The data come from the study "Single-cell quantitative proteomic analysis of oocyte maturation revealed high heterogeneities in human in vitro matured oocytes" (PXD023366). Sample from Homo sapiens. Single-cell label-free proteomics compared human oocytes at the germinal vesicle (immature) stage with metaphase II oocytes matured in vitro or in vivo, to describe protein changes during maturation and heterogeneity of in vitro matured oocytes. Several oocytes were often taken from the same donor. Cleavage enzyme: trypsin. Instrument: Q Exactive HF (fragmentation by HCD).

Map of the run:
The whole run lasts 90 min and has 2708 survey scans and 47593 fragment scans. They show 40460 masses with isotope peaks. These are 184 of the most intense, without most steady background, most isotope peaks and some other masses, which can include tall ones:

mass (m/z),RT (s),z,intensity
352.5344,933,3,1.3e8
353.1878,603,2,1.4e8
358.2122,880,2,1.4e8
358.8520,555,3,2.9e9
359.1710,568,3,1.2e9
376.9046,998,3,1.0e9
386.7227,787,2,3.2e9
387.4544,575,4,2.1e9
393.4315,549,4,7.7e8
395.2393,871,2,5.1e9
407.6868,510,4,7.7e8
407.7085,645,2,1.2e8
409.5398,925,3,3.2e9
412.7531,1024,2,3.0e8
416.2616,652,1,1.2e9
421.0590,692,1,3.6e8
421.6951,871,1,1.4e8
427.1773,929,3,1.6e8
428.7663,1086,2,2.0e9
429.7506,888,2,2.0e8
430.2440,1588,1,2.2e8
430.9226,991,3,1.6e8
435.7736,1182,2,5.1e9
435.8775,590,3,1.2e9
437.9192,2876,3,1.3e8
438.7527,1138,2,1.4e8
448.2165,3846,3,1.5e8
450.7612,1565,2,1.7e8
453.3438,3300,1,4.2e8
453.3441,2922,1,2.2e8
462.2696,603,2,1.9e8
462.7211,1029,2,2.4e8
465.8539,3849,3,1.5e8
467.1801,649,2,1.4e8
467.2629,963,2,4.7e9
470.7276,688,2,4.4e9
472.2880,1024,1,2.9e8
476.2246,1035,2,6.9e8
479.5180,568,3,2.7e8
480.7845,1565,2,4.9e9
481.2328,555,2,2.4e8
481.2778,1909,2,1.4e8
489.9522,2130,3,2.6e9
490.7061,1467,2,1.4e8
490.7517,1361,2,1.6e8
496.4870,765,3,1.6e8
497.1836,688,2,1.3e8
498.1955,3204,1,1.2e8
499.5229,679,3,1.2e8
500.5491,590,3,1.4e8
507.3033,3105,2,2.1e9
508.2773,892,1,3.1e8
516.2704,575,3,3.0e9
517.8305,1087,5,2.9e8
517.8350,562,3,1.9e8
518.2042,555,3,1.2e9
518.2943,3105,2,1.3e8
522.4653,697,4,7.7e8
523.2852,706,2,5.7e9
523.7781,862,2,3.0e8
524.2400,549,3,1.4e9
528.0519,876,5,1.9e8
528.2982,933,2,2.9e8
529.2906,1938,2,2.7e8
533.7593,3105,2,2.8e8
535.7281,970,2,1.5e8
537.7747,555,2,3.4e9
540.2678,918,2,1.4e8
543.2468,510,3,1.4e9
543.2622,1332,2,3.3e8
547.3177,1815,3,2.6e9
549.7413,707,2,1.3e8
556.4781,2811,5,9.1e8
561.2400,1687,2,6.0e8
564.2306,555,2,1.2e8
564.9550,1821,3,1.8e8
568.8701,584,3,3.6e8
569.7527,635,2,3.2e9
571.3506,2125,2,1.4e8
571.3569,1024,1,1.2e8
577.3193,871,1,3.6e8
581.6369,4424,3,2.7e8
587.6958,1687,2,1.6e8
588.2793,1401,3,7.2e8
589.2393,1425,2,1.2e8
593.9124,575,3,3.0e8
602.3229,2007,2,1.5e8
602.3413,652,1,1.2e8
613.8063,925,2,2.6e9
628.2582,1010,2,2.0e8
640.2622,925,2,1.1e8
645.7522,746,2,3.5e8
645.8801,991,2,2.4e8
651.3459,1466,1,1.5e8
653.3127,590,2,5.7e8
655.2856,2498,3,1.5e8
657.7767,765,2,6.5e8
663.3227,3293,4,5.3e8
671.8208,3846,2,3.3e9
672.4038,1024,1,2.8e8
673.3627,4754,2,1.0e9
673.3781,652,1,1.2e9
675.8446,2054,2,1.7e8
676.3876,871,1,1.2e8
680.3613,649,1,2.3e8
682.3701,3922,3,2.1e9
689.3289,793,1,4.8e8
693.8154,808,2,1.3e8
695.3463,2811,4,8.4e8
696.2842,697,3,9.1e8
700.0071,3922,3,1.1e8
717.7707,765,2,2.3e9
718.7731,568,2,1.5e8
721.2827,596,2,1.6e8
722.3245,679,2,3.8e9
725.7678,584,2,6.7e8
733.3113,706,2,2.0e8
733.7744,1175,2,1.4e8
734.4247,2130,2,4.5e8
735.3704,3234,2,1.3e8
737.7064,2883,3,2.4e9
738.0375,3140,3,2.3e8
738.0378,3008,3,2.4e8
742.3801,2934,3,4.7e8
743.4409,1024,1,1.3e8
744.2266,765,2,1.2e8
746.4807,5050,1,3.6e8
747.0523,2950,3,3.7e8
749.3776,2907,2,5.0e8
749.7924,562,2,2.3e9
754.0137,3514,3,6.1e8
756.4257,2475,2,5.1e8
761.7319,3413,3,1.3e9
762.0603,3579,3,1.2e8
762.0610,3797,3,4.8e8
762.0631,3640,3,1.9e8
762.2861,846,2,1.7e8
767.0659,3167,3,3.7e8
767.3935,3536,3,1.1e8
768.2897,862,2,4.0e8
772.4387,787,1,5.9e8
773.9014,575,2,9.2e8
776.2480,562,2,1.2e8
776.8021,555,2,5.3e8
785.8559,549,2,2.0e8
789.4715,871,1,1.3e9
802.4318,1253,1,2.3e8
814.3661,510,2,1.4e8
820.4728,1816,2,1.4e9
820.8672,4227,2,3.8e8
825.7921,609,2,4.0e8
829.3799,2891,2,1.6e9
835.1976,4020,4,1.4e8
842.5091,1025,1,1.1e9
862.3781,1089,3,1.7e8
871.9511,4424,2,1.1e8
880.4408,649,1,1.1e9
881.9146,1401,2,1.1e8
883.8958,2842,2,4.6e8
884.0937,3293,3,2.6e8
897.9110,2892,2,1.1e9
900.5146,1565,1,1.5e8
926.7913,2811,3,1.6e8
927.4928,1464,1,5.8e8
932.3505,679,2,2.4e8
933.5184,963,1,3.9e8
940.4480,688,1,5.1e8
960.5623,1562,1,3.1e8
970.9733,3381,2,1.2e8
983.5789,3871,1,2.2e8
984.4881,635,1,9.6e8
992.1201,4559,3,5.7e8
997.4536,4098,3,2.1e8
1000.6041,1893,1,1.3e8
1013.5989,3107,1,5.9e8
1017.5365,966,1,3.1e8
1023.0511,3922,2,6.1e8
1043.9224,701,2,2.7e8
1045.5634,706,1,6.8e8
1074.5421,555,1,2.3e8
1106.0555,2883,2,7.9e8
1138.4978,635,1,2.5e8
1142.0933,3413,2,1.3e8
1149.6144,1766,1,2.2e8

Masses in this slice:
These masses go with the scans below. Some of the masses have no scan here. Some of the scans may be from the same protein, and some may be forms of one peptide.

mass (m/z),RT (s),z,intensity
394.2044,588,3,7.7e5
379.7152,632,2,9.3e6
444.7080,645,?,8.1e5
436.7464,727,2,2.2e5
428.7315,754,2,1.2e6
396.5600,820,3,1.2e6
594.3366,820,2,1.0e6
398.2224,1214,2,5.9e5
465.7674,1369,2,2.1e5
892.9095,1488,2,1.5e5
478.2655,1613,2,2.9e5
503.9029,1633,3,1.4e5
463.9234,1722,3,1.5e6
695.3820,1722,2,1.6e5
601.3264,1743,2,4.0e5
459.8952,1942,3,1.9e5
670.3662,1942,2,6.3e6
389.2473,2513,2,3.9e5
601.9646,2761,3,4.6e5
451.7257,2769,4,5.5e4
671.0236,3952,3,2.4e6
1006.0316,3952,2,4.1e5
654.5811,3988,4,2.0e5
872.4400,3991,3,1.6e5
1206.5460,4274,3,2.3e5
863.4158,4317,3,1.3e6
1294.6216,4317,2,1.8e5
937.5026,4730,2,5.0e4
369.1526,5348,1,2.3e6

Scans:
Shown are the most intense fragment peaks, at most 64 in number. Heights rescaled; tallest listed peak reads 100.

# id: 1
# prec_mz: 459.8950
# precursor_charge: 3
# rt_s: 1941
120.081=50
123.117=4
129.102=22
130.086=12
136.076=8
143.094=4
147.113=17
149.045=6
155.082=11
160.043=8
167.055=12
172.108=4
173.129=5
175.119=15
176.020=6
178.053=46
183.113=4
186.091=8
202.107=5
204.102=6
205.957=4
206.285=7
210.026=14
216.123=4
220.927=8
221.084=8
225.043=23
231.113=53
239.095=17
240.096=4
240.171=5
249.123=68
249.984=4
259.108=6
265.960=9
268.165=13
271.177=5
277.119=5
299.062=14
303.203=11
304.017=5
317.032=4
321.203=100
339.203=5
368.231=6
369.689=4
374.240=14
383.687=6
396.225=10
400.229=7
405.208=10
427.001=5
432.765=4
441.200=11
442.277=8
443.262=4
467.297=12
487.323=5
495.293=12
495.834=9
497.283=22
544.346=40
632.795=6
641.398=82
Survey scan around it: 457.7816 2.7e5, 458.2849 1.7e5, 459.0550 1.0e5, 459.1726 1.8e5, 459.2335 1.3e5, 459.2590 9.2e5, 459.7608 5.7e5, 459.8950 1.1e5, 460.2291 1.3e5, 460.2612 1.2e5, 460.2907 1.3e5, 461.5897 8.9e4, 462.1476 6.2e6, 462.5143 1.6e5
Possible sequences:
  LSVISVEDPPQR and a calcium ion in place of two protons (+37.947 Da), position not fixed by the fragments (35%)
  something unlisted (65%)
Assignments: y1 = 175.119 | y3 = 400.229 | y4 = 497.283 | y11 2+ = 632.795 | b2-H2O = 183.113 | a2 = 173.129

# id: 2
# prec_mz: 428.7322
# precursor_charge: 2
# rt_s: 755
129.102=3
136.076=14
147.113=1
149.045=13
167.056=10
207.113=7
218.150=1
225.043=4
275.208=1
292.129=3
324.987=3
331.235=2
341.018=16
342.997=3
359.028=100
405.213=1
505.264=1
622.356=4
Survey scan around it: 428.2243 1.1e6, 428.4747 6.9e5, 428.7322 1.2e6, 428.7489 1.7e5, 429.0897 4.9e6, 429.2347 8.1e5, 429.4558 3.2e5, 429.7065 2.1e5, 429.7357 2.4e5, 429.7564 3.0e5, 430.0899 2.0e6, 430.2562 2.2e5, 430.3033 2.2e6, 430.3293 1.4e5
Possible sequences:
  AYYQLAK (99%)
Assignments: y1 = 147.113 | y2 = 218.150 | y3 = 331.235 | y5 = 622.356 | y1-H2O = 129.102 | a2 = 207.113 | immonium Y = 136.076

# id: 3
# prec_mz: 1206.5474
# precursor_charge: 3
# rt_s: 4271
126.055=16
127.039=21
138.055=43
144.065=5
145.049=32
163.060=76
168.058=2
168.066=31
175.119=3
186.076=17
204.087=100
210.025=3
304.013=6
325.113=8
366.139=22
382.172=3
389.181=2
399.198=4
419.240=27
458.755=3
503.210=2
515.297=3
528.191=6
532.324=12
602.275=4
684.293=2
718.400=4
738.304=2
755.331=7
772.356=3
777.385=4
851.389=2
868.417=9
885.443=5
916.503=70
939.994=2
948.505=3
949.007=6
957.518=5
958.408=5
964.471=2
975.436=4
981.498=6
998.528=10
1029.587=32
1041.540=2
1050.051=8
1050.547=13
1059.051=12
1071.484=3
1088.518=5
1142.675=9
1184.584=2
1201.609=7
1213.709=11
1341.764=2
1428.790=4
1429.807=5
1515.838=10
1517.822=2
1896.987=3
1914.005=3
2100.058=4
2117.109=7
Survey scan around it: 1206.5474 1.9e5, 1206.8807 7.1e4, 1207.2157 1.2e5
Possible sequences:
  QGN[Glycan:HexNAc2Hex8]VSSQAILPTWLPFR at M+1 (90%)
Assignments: y1 = 175.119 | y3 = 419.240 | y4 = 532.324 | y5 = 718.400 | y7 = 916.503 | y7 2+ = 458.755 | y8 = 1029.587 | y8 2+ = 515.297 | y9 = 1142.675 | y10 = 1213.709 | y11 = 1341.764 | y12 = 1428.790 | y13 = 1515.838 | b4 = 399.198 | b8 = 772.356 | b9 = 885.443 | b10 = 998.528 | b4-NH3 = 382.172 | b7-NH3 = 684.293 | b8-NH3 = 755.331 | b9-NH3 = 868.417 | b10-NH3 = 981.498 | ox HexNAc fragment = 138.055 | ox HexNAc fragment = 144.065 | ox HexNAc-2H2O = 168.066 | ox HexNAc-H2O = 186.076 | ox HexNAc = 204.087 | ox HexHexNAc = 366.139 | ox Hex2HexNAc = 528.191 | Y0 2+ = 957.518 | Y1 2+ = 1059.051 | Y0 = 1914.005 | Y1 = 2117.109

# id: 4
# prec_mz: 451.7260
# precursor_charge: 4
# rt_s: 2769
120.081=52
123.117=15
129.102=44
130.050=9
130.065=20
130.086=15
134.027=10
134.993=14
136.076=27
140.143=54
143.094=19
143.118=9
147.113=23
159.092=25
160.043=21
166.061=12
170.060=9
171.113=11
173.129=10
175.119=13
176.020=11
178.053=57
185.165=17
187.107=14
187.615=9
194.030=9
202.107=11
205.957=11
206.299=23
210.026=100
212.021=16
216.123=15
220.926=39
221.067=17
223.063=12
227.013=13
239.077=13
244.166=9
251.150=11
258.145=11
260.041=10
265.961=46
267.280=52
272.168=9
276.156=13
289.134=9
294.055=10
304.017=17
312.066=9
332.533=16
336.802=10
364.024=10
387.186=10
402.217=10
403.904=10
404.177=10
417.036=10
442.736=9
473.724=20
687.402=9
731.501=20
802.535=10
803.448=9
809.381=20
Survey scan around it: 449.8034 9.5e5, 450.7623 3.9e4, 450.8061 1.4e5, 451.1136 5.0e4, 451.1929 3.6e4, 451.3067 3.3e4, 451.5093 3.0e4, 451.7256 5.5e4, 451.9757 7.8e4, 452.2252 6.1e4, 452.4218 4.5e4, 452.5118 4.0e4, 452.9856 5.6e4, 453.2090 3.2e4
Possible sequences:
  KC[Carbamidomethyl]IEDVIHFAWEEK (90%)
Assignments: y1 = 147.113 | y2 = 276.156 | y6 = 809.381 | y7 2+ = 473.724 | b2 = 289.134 | b3 = 402.217 | y1-H2O = 129.102 | y1-NH3 = 130.086 | y2-H2O = 258.145 | y3-H2O = 387.186 | immonium F = 120.081 | immonium W = 159.092

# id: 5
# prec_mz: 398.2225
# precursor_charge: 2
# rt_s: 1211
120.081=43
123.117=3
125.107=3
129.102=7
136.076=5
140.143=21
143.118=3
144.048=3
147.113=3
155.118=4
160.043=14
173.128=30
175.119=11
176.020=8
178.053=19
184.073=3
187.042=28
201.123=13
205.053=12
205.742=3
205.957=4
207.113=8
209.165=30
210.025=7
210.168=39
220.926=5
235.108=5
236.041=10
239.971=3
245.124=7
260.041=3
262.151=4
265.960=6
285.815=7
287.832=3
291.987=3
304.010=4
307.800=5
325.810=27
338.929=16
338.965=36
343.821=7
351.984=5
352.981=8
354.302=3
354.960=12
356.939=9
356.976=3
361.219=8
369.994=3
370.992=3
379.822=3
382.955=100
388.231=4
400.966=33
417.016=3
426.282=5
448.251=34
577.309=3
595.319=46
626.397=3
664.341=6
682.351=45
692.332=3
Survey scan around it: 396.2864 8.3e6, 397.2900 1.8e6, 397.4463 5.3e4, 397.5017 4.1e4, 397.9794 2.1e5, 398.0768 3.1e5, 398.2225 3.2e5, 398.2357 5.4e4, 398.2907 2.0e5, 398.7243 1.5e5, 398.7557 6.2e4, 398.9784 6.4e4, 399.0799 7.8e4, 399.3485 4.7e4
Possible sequences:
  LSFSVSR (99%)
Assignments: y1 = 175.119 | y2 = 262.151 | y3 = 361.219 | y4 = 448.251 | y5 = 595.319 | y6 = 682.351 | b2 = 201.123 | y2-NH3 = 245.124 | y5-H2O = 577.309 | y6-H2O = 664.341 | a2 = 173.128 | immonium F = 120.081

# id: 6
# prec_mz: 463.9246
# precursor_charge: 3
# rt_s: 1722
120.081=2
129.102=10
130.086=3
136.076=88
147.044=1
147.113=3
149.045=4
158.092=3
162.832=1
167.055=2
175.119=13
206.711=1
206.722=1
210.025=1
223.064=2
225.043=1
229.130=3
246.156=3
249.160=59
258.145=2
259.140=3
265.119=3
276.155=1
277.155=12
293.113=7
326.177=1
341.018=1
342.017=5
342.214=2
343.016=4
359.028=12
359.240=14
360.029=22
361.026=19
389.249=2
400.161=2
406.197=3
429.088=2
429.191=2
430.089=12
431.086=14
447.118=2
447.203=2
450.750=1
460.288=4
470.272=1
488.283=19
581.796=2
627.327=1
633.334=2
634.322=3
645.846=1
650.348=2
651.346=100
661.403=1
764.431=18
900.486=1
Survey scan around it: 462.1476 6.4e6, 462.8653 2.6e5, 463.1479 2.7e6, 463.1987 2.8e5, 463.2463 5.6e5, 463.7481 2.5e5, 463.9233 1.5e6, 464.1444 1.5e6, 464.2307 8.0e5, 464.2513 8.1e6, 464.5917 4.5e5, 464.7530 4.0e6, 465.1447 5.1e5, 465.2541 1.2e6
Possible sequences:
  VKDFHINFLEK (90%)
Assignments: y1 = 147.113 | y2 = 276.155 | y5 = 650.348 | y7 = 900.486 | y7 2+ = 450.750 | y9 2+ = 581.796 | y10 2+ = 645.846 | b5 = 627.327 | y1-H2O = 129.102 | y1-NH3 = 130.086 | y2-H2O = 258.145 | y5-NH3 = 633.334 | immonium F = 120.081
Looks chimeric with: YLYEIAR (2+), giving y1 = 175.119 | y2 = 246.156 | b2 = 277.155 | y3 = 359.240 | y4 = 488.283 | y5 = 651.346 | y6 = 764.431

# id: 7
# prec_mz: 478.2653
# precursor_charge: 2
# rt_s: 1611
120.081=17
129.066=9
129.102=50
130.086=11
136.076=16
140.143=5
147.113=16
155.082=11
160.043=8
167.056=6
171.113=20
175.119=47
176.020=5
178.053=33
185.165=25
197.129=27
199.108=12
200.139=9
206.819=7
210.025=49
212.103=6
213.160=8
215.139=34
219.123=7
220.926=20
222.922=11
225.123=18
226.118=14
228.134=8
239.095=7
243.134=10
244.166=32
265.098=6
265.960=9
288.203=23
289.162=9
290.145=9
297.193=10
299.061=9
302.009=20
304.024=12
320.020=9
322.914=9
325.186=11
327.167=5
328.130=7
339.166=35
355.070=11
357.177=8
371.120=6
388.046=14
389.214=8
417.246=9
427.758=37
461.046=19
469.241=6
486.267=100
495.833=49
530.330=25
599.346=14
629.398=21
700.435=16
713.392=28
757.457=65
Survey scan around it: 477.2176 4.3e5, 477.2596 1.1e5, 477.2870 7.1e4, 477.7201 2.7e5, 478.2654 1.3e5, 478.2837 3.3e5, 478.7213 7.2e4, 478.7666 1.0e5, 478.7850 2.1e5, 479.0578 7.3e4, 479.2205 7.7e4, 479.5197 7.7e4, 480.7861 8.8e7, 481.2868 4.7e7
Possible sequences:
  ELNLPVDR (99%)
Assignments: y1 = 175.119 | y2 = 290.145 | y3 = 389.214 | y4 = 486.267 | y5 = 599.346 | y6 = 713.392 | b2 = 243.134 | b3 = 357.177 | y4-NH3 = 469.241 | b2-H2O = 225.123 | b3-H2O = 339.166 | a2 = 215.139 | internal NLP = 325.186

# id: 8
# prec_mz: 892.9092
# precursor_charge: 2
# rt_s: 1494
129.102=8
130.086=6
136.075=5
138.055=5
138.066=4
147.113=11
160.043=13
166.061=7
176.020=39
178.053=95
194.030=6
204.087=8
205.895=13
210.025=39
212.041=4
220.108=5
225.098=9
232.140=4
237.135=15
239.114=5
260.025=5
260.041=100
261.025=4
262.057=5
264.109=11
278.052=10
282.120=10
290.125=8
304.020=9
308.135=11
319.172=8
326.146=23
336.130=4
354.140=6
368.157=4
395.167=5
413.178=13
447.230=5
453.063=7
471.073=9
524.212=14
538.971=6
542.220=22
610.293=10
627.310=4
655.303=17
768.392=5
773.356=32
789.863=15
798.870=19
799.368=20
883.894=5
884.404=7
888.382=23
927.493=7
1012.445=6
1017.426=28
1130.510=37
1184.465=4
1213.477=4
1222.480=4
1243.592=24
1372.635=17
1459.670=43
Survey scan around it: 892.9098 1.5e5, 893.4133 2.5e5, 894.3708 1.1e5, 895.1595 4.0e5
Possible sequences:
  STHSELLEDYYQSGR (99%)
Assignments: y2 = 232.140 | y3 = 319.172 | y4 = 447.230 | y5 = 610.293 | y6 = 773.356 | y7 = 888.382 | y8 = 1017.426 | y9 = 1130.510 | y10 = 1243.592 | y11 = 1372.635 | y12 = 1459.670 | y13 2+ = 798.870 | b3 = 326.146 | b4 = 413.178 | b5 = 542.220 | b6 = 655.303 | b7 = 768.392 | y13-H2O 2+ = 789.863 | b3-H2O = 308.135 | b4-H2O = 395.167 | b5-H2O = 524.212 | a6 = 627.310 | parent-H2O 2+ = 883.894 | internal HS = 225.098 | internal TH = 239.114 | internal HSE-H2O = 336.130 | internal HSE = 354.140 | immonium Y = 136.075 | y13 2+ M+1 = 799.368

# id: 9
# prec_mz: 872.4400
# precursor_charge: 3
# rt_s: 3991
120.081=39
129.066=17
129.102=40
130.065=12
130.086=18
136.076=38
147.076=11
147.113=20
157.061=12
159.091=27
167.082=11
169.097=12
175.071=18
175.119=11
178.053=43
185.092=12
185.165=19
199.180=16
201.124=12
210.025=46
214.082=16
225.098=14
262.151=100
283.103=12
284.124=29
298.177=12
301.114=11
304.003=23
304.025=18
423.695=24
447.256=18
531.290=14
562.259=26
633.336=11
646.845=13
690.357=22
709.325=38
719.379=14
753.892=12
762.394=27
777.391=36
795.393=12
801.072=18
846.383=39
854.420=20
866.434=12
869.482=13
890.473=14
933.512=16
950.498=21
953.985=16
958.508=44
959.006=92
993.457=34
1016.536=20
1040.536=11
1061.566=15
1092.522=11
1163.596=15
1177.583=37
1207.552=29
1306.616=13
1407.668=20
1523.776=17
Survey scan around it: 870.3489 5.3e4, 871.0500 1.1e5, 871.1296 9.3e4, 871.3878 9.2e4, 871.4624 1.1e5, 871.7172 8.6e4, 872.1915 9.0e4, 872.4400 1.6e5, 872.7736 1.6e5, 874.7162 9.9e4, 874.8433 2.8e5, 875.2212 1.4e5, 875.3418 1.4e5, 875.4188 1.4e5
Possible sequences:
  VPRPGPDTLQFTVDVFHFANDSR (99%)
Assignments: y1 = 175.119 | y2 = 262.151 | y5 = 562.259 | y6 = 709.325 | y7 = 846.383 | y7 2+ = 423.695 | y8 = 993.457 | y9 = 1092.522 | y10 = 1207.552 | y11 = 1306.616 | y12 = 1407.668 | b7 = 719.379 | b9 = 933.512 | b10 = 1061.566 | b10 2+ = 531.290 | b14 = 1523.776 | b14 2+ = 762.394 | b17 2+ = 953.985 | b21 2+ = 1177.583 | b12-NH3 2+ = 646.845 | b14-NH3 2+ = 753.892 | parent-H2O 3+ = 866.434 | internal AND = 301.114 | immonium F = 120.081

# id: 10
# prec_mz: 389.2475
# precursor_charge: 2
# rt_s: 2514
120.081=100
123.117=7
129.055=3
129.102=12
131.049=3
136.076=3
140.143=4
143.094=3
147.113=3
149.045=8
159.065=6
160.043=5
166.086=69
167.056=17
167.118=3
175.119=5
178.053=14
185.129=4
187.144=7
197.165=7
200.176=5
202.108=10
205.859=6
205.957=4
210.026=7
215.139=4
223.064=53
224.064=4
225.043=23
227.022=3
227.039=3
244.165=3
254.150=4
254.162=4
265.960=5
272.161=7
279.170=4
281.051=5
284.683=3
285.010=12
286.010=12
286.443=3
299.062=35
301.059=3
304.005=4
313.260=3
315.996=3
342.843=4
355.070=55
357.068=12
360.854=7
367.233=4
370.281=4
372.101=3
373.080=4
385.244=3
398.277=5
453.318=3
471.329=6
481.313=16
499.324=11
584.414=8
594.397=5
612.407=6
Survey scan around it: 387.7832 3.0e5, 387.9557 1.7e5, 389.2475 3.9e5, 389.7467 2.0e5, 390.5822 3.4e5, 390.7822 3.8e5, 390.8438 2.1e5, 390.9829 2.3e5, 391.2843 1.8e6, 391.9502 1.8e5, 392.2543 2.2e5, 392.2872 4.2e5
Possible sequences:
  KVGITLF (80%)
  something unlisted (20%)
Assignments: y1 = 166.086 | y2 = 279.170 | b4 = 398.277 | b5 = 499.324 | b6 = 612.407 | b5-H2O = 481.313 | b6-H2O = 594.397 | a2 = 200.176 | a4 = 370.281 | a5 = 471.329 | a6 = 584.414 | internal GIT-H2O = 254.150 | internal GIT = 272.161 | internal GITL = 385.244 | immonium F = 120.081

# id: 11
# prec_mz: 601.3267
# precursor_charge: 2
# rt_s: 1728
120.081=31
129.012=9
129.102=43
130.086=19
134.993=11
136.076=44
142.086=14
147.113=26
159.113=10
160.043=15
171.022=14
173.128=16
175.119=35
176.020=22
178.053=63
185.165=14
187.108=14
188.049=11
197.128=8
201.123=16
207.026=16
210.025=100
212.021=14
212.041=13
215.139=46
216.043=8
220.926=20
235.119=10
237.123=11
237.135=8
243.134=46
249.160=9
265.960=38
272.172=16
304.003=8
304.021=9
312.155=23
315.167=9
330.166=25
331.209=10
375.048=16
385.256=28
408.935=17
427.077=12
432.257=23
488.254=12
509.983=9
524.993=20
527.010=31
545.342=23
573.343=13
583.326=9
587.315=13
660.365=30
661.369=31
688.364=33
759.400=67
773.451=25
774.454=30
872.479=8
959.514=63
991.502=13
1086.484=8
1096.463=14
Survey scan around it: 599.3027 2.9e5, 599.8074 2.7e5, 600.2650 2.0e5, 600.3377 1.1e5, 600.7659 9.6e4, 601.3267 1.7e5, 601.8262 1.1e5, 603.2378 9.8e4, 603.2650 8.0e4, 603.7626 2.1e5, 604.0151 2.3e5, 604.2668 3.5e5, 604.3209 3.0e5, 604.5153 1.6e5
Possible sequences:
  LESIATSDIPR (99%)
Assignments: y1 = 175.119 | y2 = 272.172 | y3 = 385.256 | y5 = 587.315 | y6 = 688.364 | y7 = 759.400 | y8 = 872.479 | y9 = 959.514 | b2 = 243.134 | b3 = 330.166 | b3-H2O = 312.155 | a2 = 215.139

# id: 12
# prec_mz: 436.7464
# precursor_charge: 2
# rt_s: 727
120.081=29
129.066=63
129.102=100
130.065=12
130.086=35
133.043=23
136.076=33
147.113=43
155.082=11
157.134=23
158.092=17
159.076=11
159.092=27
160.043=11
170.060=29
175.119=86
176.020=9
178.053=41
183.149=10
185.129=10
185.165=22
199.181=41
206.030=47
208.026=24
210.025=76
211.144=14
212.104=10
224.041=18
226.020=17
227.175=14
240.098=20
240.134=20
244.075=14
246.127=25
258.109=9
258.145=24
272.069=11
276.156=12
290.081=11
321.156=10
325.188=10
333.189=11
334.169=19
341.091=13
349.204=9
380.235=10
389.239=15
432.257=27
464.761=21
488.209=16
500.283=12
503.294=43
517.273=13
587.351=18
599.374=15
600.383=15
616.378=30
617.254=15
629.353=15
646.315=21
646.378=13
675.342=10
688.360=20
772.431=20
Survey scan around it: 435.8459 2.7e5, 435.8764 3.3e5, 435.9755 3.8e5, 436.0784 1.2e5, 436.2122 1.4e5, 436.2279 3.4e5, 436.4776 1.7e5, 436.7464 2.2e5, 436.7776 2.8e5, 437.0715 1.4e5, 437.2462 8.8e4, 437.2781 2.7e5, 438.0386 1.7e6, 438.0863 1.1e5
Possible sequences: no peptide assigned

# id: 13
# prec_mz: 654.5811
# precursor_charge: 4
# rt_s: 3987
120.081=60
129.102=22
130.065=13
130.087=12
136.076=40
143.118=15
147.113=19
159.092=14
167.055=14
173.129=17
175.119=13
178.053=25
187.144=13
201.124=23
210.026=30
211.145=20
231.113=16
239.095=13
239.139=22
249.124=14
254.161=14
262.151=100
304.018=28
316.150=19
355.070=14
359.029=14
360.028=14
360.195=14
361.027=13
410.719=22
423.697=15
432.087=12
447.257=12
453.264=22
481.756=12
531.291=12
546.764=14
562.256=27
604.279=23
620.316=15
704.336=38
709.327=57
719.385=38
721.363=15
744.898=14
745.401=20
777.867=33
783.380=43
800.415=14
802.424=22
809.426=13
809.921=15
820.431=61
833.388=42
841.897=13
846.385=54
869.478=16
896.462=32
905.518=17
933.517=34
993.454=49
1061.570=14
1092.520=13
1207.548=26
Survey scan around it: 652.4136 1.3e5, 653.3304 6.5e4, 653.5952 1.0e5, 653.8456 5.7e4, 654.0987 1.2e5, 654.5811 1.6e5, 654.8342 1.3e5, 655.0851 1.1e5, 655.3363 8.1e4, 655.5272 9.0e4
Same neutral mass as scan 9, in a different charge state and at about the same time. Shared peaks include that scan's y2, y5, y6, y7, y7 2+, y8, y9 and y10.
Possible sequences:
  VPRPGPDTLQFTVDVFHFANDSR (99%)
Assignments: y1 = 175.119 | y2 = 262.151 | y5 = 562.256 | y6 = 709.327 | y7 = 846.385 | y7 2+ = 423.697 | y8 = 993.454 | y9 = 1092.520 | y9 2+ = 546.764 | y10 = 1207.548 | y10 2+ = 604.279 | y12 2+ = 704.336 | y13 2+ = 777.867 | y14 2+ = 841.897 | b7 = 719.385 | b7 2+ = 360.195 | b8 = 820.431 | b8 2+ = 410.719 | b9 = 933.517 | b10 = 1061.570 | b10 2+ = 531.291 | y14-NH3 2+ = 833.388 | b8-H2O = 802.424 | a9 = 905.518 | internal TV-CO = 173.129 | internal TV = 201.124 | internal FT-H2O = 231.113 | internal FT = 249.124 | internal PR = 254.161 | internal TVD = 316.150 | internal PRPGPD = 620.316 | immonium F = 120.081

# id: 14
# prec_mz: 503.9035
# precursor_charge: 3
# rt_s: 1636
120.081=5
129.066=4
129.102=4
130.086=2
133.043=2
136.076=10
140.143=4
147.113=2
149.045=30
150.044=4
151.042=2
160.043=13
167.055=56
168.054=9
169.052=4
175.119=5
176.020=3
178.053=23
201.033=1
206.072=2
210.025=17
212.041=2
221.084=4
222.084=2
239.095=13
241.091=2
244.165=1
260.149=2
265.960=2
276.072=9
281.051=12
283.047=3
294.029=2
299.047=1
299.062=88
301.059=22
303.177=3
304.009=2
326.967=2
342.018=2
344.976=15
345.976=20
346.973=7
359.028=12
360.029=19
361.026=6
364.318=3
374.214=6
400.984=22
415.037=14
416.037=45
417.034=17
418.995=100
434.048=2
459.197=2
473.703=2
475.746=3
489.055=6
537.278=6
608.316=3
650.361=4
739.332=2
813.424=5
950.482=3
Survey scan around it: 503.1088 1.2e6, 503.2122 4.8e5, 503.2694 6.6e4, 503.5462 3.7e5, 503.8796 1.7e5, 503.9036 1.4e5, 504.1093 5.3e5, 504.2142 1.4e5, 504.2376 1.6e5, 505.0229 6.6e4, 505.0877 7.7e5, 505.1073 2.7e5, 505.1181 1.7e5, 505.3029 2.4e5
Possible sequences:
  C[Carbamidomethyl]GGDAVHYLSFQR (90%)
Assignments: y1 = 175.119 | y2 = 303.177 | y4 = 537.278 | y5 = 650.361 | y6 = 813.424 | y7 = 950.482 | y7 2+ = 475.746 | a1 = 133.043 | immonium F = 120.081 | immonium Y = 136.076

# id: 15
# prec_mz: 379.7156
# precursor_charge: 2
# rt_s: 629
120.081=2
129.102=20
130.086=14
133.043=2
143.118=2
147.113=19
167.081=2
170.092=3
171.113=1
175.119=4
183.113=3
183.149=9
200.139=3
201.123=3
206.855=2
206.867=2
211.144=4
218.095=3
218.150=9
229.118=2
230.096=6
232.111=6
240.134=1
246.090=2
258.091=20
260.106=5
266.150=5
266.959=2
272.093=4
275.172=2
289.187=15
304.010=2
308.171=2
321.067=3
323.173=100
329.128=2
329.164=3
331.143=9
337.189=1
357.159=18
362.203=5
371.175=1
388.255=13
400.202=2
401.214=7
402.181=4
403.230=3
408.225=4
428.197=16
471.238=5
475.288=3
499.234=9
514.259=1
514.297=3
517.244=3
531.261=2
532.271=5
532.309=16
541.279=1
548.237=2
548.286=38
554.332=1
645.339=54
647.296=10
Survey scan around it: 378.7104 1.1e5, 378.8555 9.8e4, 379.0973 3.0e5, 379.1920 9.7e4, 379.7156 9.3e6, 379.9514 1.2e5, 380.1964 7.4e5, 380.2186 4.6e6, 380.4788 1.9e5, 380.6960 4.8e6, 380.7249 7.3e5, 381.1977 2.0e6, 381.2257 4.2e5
Possible sequences:
  LPC[Carbamidomethyl]VAAK (99%)
Assignments: y1 = 147.113 | y2 = 218.150 | y3 = 289.187 | y4 = 388.255 | y5 = 548.286 | y6 = 645.339 | y6 2+ = 323.173 | b2 = 211.144 | b3 = 371.175 | b5 = 541.279 | y1-H2O = 129.102 | y1-NH3 = 130.086 | y2-H2O = 200.139 | y2-NH3 = 201.123 | y5-NH3 = 531.261 | a2 = 183.149 | internal VA-CO = 143.118 | internal VA = 171.113 | internal PC[Carbamidomethyl]-CO = 230.096 | internal C[Carbamidomethyl]V-CO = 232.111 | internal PC[Carbamidomethyl] = 258.091 | internal C[Carbamidomethyl]V = 260.106 | internal C[Carbamidomethyl]VA = 331.143 | internal PC[Carbamidomethyl]V = 357.159 | internal C[Carbamidomethyl]VAA = 402.181 | internal PC[Carbamidomethyl]VA = 428.197 | internal PC[Carbamidomethyl]VAA = 499.234 | immonium C(cam) = 133.043

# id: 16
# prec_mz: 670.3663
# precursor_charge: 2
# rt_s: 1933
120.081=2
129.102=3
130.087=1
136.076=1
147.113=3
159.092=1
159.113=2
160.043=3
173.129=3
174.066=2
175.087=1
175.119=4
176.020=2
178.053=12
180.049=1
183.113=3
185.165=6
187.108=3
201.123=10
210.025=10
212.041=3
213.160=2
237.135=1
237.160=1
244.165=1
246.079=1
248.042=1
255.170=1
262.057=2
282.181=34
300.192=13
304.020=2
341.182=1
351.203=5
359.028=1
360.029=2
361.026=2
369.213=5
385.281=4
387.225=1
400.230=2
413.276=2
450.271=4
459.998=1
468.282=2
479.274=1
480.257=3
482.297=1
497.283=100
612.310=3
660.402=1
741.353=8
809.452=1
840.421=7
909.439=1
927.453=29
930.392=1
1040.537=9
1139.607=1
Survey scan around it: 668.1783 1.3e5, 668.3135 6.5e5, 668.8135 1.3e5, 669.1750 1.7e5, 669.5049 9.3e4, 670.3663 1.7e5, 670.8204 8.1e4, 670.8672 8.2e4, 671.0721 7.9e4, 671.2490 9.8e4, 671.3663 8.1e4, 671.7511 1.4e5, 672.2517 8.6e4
Possible sequences:
  LSVISVEDPPQR (99%)
Assignments: y1 = 175.119 | y3 = 400.230 | y4 = 497.283 | y5 = 612.310 | y6 = 741.353 | y7 = 840.421 | y8 = 927.453 | y9 = 1040.537 | y10 = 1139.607 | b2 = 201.123 | b3 = 300.192 | b4 = 413.276 | y4-H2O = 479.274 | y4-NH3 = 480.257 | y8-H2O = 909.439 | b2-H2O = 183.113 | b3-H2O = 282.181 | b5-H2O = 482.297 | a2 = 173.129 | a4 = 385.281 | internal SV-CO = 159.113 | internal VI-CO = 185.165 | internal SV = 187.108 | internal VI = 213.160 | internal SVIS = 387.225

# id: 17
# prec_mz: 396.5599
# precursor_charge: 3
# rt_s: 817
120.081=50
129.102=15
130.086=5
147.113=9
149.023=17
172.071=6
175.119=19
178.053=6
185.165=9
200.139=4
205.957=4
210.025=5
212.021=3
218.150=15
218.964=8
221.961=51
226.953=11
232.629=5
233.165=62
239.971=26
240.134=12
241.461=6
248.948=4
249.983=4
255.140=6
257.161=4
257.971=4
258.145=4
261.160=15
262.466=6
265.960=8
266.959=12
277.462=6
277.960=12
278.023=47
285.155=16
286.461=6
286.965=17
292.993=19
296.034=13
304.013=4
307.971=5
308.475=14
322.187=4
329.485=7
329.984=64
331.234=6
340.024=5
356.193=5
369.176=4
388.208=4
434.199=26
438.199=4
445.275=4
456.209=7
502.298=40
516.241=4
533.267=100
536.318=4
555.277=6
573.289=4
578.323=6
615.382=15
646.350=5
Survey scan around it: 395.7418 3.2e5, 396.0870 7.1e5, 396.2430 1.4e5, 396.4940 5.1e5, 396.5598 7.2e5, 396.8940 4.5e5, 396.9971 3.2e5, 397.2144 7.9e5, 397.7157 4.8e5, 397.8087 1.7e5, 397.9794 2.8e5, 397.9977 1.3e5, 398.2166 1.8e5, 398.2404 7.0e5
Possible sequences:
  EKESVLGNLAK (90%)
Assignments: y1 = 147.113 | y2 = 218.150 | y3 = 331.234 | y4 = 445.275 | y5 = 502.298 | y6 = 615.382 | b2 = 258.145 | b5 = 573.289 | y1-H2O = 129.102 | y1-NH3 = 130.086 | y2-H2O = 200.139 | b2-H2O = 240.134 | b3-H2O = 369.176 | b4-H2O = 456.209 | b5-H2O = 555.277

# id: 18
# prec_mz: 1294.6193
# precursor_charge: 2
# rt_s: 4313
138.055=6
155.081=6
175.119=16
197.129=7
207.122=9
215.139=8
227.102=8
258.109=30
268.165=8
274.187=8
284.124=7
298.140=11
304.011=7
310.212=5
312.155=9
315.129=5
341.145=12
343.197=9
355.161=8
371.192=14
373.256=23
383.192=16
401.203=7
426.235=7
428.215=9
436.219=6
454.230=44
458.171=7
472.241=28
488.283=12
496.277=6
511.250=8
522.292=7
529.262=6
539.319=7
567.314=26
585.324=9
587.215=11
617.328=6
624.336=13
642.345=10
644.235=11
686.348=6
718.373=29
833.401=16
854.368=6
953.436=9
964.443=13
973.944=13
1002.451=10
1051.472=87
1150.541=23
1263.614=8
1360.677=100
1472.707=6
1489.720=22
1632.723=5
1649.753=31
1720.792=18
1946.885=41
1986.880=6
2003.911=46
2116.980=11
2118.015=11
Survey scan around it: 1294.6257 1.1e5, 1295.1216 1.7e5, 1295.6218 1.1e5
Possible sequences:
  AADLTLGPEAC[Carbamidomethyl]EPLVSMDTEDVVR (99%)
Assignments: y1 = 175.119 | y2 = 274.187 | y3 = 373.256 | y4 = 488.283 | y5 = 617.328 | y6 = 718.373 | y7 = 833.401 | y8 = 964.443 | y9 = 1051.472 | y10 = 1150.541 | y12 = 1360.677 | y13 = 1489.720 | y14 = 1649.753 | y15 = 1720.792 | y17 = 1946.885 | y17 2+ = 973.944 | y18 = 2003.911 | y18 2+ = 1002.451 | y19 = 2116.980 | b3 = 258.109 | b4 = 371.192 | b5 = 472.241 | b6 = 585.324 | b7 = 642.345 | y13-NH3 = 1472.707 | y14-NH3 = 1632.723 | y18-NH3 = 1986.880 | b5-H2O = 454.230 | b6-H2O = 567.314 | b7-H2O = 624.336 | a4 = 343.197 | internal GP = 155.081 | internal LT-H2O = 197.129 | internal LT = 215.139 | internal PE = 227.102 | internal LGP = 268.165 | internal GPE = 284.124 | internal PEA = 298.140 | internal PLV = 310.212 | internal GPEA = 355.161 | internal ADLT = 401.203 | internal PEAC[Carbamidomethyl] = 458.171 | internal PEAC[Carbamidomethyl]E = 587.215

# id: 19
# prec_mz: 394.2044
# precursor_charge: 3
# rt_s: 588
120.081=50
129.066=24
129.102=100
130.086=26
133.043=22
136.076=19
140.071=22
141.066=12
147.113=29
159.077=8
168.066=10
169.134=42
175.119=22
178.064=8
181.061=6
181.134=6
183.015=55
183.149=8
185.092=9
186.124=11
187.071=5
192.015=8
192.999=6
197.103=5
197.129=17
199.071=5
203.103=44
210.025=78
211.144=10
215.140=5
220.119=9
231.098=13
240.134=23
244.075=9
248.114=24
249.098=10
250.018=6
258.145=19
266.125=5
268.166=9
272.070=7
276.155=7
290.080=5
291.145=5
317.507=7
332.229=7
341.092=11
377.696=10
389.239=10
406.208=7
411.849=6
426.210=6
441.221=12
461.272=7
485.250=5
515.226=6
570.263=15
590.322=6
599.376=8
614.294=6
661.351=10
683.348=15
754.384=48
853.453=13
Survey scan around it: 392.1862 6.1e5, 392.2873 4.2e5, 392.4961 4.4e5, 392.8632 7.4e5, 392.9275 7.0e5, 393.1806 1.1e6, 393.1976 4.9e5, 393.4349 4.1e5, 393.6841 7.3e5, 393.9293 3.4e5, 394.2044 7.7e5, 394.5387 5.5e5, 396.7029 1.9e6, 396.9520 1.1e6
Possible sequences:
  TEPVALEHER (99%)
Assignments: y1 = 175.119 | y3 = 441.221 | y4 = 570.263 | y5 = 683.348 | y6 = 754.384 | y6 2+ = 377.696 | y7 = 853.453 | y8 3+ = 317.507 | b2 = 231.098 | a2 = 203.103

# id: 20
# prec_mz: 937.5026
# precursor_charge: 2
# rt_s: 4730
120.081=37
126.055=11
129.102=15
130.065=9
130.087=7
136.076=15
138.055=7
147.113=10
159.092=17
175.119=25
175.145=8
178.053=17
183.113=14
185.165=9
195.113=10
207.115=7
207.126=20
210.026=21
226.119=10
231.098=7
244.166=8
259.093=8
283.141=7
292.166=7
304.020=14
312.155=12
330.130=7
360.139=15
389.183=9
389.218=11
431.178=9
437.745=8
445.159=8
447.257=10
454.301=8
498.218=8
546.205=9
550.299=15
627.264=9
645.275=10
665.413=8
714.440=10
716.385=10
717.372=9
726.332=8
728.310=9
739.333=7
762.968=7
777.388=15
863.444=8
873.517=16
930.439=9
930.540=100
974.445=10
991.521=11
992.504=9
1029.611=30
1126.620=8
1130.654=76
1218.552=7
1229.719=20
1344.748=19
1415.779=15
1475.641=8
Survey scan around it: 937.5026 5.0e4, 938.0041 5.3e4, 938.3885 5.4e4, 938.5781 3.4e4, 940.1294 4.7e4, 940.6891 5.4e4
Possible sequences:
  VTEEADVTVGPLIFLDR (99%)
Assignments: y1 = 175.119 | y4 = 550.299 | y7 = 873.517 | y8 = 930.540 | y9 = 1029.611 | y10 = 1130.654 | y11 = 1229.719 | y12 = 1344.748 | y13 = 1415.779 | b6 = 645.275 | b2-H2O = 183.113 | b3-H2O = 312.155 | b6-H2O = 627.264 | b7-H2O = 726.332 | internal TE = 231.098 | internal EE = 259.093 | internal EEA = 330.130 | internal TEE = 360.139 | internal TEEA = 431.178 | internal EEAD = 445.159 | immonium F = 120.081

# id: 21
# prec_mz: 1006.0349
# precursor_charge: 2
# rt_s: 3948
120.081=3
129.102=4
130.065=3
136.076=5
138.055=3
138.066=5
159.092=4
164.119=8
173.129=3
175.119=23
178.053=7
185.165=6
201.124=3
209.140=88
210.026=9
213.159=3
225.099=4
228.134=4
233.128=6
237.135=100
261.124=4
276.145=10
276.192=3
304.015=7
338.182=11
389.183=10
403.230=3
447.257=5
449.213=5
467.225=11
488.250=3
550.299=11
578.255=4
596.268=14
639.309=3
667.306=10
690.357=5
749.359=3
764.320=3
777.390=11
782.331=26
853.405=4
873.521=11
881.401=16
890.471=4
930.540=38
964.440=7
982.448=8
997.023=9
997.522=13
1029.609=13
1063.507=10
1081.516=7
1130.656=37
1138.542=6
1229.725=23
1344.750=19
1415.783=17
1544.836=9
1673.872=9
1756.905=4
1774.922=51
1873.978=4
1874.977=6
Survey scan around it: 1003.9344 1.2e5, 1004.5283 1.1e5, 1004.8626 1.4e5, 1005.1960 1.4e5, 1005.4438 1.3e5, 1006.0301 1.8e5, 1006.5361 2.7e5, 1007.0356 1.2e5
Relative to scan 20, this peptide measures about 137.06 Da heavier. Shared peaks include scan 20's y4, y7, y8, y9, y10, y11, y12 and y13. Shifted by that mass: scan 20's b6 to 782.331 (b7 here).
Possible sequences:
  HVTEEADVTVGPLIFLDR (99%)
Assignments: y1 = 175.119 | y3 = 403.230 | y4 = 550.299 | y7 = 873.521 | y8 = 930.540 | y9 = 1029.609 | y10 = 1130.656 | y11 = 1229.725 | y12 = 1344.750 | y13 = 1415.783 | y14 = 1544.836 | y15 = 1673.872 | y16 = 1774.922 | y17 = 1873.978 | b2 = 237.135 | b3 = 338.182 | b4 = 467.225 | b5 = 596.268 | b6 = 667.306 | b7 = 782.331 | b8 = 881.401 | b9 = 982.448 | b10 = 1081.516 | b11 = 1138.542 | y16-H2O = 1756.905 | b4-H2O = 449.213 | b5-H2O = 578.255 | b7-H2O = 764.320 | b9-H2O = 964.440 | b10-H2O = 1063.507 | a2 = 209.140 | a6 = 639.309 | a8 = 853.405 | parent-H2O 2+ = 997.023 | parent-NH3 2+ = 997.522 | internal VT-CO = 173.129 | internal VT = 201.124 | immonium F = 120.081 | y17 M+1 = 1874.977

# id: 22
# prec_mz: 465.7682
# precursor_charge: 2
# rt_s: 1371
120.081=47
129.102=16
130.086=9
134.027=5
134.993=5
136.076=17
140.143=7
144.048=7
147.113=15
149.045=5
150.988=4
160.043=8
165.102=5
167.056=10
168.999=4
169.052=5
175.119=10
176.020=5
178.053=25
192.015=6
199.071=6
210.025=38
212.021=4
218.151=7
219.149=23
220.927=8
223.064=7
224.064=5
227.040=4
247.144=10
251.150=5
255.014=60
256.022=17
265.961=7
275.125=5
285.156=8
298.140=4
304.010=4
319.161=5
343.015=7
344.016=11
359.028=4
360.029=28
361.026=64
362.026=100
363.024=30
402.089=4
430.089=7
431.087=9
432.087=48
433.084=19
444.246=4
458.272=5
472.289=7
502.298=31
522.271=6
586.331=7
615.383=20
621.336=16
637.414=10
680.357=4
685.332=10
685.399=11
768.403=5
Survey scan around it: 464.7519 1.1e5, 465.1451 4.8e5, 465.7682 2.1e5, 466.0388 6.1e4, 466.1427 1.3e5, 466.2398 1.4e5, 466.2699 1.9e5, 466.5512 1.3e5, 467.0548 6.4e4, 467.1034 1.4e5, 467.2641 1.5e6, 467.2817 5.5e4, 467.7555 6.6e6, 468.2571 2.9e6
Relative to scan 17, this peptide measures about 257.14 Da lighter. Shared peaks include that scan's y1, y2, y5 and y6.
Possible sequences:
  ESVLGNLAK (90%)
Assignments: y1 = 147.113 | y2 = 218.151 | y5 = 502.298 | y6 = 615.383 | y1-H2O = 129.102 | y1-NH3 = 130.086 | b2-H2O = 199.071 | b3-H2O = 298.140

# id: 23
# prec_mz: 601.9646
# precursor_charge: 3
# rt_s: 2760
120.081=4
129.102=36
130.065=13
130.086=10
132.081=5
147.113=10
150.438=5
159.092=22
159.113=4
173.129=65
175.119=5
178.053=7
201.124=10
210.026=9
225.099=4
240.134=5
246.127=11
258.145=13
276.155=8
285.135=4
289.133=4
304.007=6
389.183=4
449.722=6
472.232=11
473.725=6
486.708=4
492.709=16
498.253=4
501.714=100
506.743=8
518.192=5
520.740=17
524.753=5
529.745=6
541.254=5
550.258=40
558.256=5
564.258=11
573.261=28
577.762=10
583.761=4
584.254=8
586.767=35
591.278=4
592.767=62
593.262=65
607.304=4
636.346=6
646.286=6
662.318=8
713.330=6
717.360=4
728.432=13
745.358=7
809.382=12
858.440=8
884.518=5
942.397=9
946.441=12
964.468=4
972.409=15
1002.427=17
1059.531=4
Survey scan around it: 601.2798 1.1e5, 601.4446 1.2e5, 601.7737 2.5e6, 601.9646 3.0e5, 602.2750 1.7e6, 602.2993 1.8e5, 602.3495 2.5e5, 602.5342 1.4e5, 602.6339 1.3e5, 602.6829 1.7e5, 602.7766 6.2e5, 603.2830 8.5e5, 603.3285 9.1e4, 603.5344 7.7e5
Same neutral mass as scan 4, at another charge and at about the same time. Recurring here: scan 4's b2, y1, y2, y6 and y7 2+.
Possible sequences:
  KC[Carbamidomethyl]IEDVIHFAWEEK (99%)
Assignments: y1 = 147.113 | y2 = 276.155 | y4 = 591.278 | y5 = 662.318 | y6 = 809.382 | y7 = 946.441 | y7 2+ = 473.725 | y8 = 1059.531 | b2 = 289.133 | b5 = 646.286 | b6 = 745.358 | b7 = 858.440 | b8 2+ = 498.253 | b10 2+ = 607.304 | y1-H2O = 129.102 | y1-NH3 = 130.086 | y2-H2O = 258.145 | y4-H2O = 573.261 | a6 = 717.360 | immonium F = 120.081 | immonium W = 159.092

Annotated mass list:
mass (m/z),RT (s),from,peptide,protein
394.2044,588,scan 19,TEPVALEHER,ABHD12
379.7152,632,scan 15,LPC[Carbamidomethyl]VAAK,CS
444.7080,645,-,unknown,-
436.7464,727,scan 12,unknown,-
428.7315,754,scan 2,AYYQLAK,DNAJA3
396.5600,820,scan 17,EKESVLGNLAK,GPT2
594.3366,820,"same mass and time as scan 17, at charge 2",EKESVLGNLAK,GPT2
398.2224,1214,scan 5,LSFSVSR,MRPL43
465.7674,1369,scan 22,ESVLGNLAK,GPT2
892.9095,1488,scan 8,STHSELLEDYYQSGR,ABCD3
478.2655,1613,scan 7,ELNLPVDR,POLG
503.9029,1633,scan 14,C[Carbamidomethyl]GGDAVHYLSFQR,TMEM63B
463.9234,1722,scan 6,VKDFHINFLEK,GPT2
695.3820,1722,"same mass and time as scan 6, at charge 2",VKDFHINFLEK,GPT2
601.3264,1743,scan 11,LESIATSDIPR,POLG
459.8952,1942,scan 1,"LSVISVEDPPQR plus a calcium ion in place of two protons (+37.947 Da), site not determined (only a guess)","ETFB, if the peptide is right"
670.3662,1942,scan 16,LSVISVEDPPQR,ETFB
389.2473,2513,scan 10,KVGITLF (uncertain),"ABCD3, if the peptide is right"
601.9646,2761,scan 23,KC[Carbamidomethyl]IEDVIHFAWEEK,GPT2
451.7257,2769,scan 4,KC[Carbamidomethyl]IEDVIHFAWEEK,GPT2
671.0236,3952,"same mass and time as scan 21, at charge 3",HVTEEADVTVGPLIFLDR,ZP3
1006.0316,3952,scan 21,HVTEEADVTVGPLIFLDR,ZP3
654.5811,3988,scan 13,VPRPGPDTLQFTVDVFHFANDSR,ZP3 (or a close relative)
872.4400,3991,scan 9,VPRPGPDTLQFTVDVFHFANDSR,ZP3 (or a close relative)
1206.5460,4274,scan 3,QGN[Glycan:HexNAc2Hex8]VSSQAILPTWLPFR at M+1,ZP3
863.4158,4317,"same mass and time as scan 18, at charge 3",AADLTLGPEAC[Carbamidomethyl]EPLVSMDTEDVVR,ZP3
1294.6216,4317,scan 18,AADLTLGPEAC[Carbamidomethyl]EPLVSMDTEDVVR,ZP3
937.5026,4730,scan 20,VTEEADVTVGPLIFLDR,ZP3
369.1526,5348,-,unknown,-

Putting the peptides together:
- Scans 3, 9, 13, 18, 20 and 21: 5 peptides of Zona pellucida sperm-binding protein 3 (ZP3, P21754). These scans cover residues 68-91, 145-161, 253-275 and 353-370 of its 424 residues. 1 of the peptides could also come from a close relative.
- Scans 4, 6, 17, 22 and 23: 4 peptides of Alanine aminotransferase 2 (GPT2, Q8TD30). These scans cover residues 280-293, 405-415 and 511-521 of its 523 residues.
- Scans 7 and 11: 2 peptides of DNA polymerase subunit gamma-1 (POLG, P54098). These scans cover residues 1007-1014 and 1061-1071 of its 1239 residues.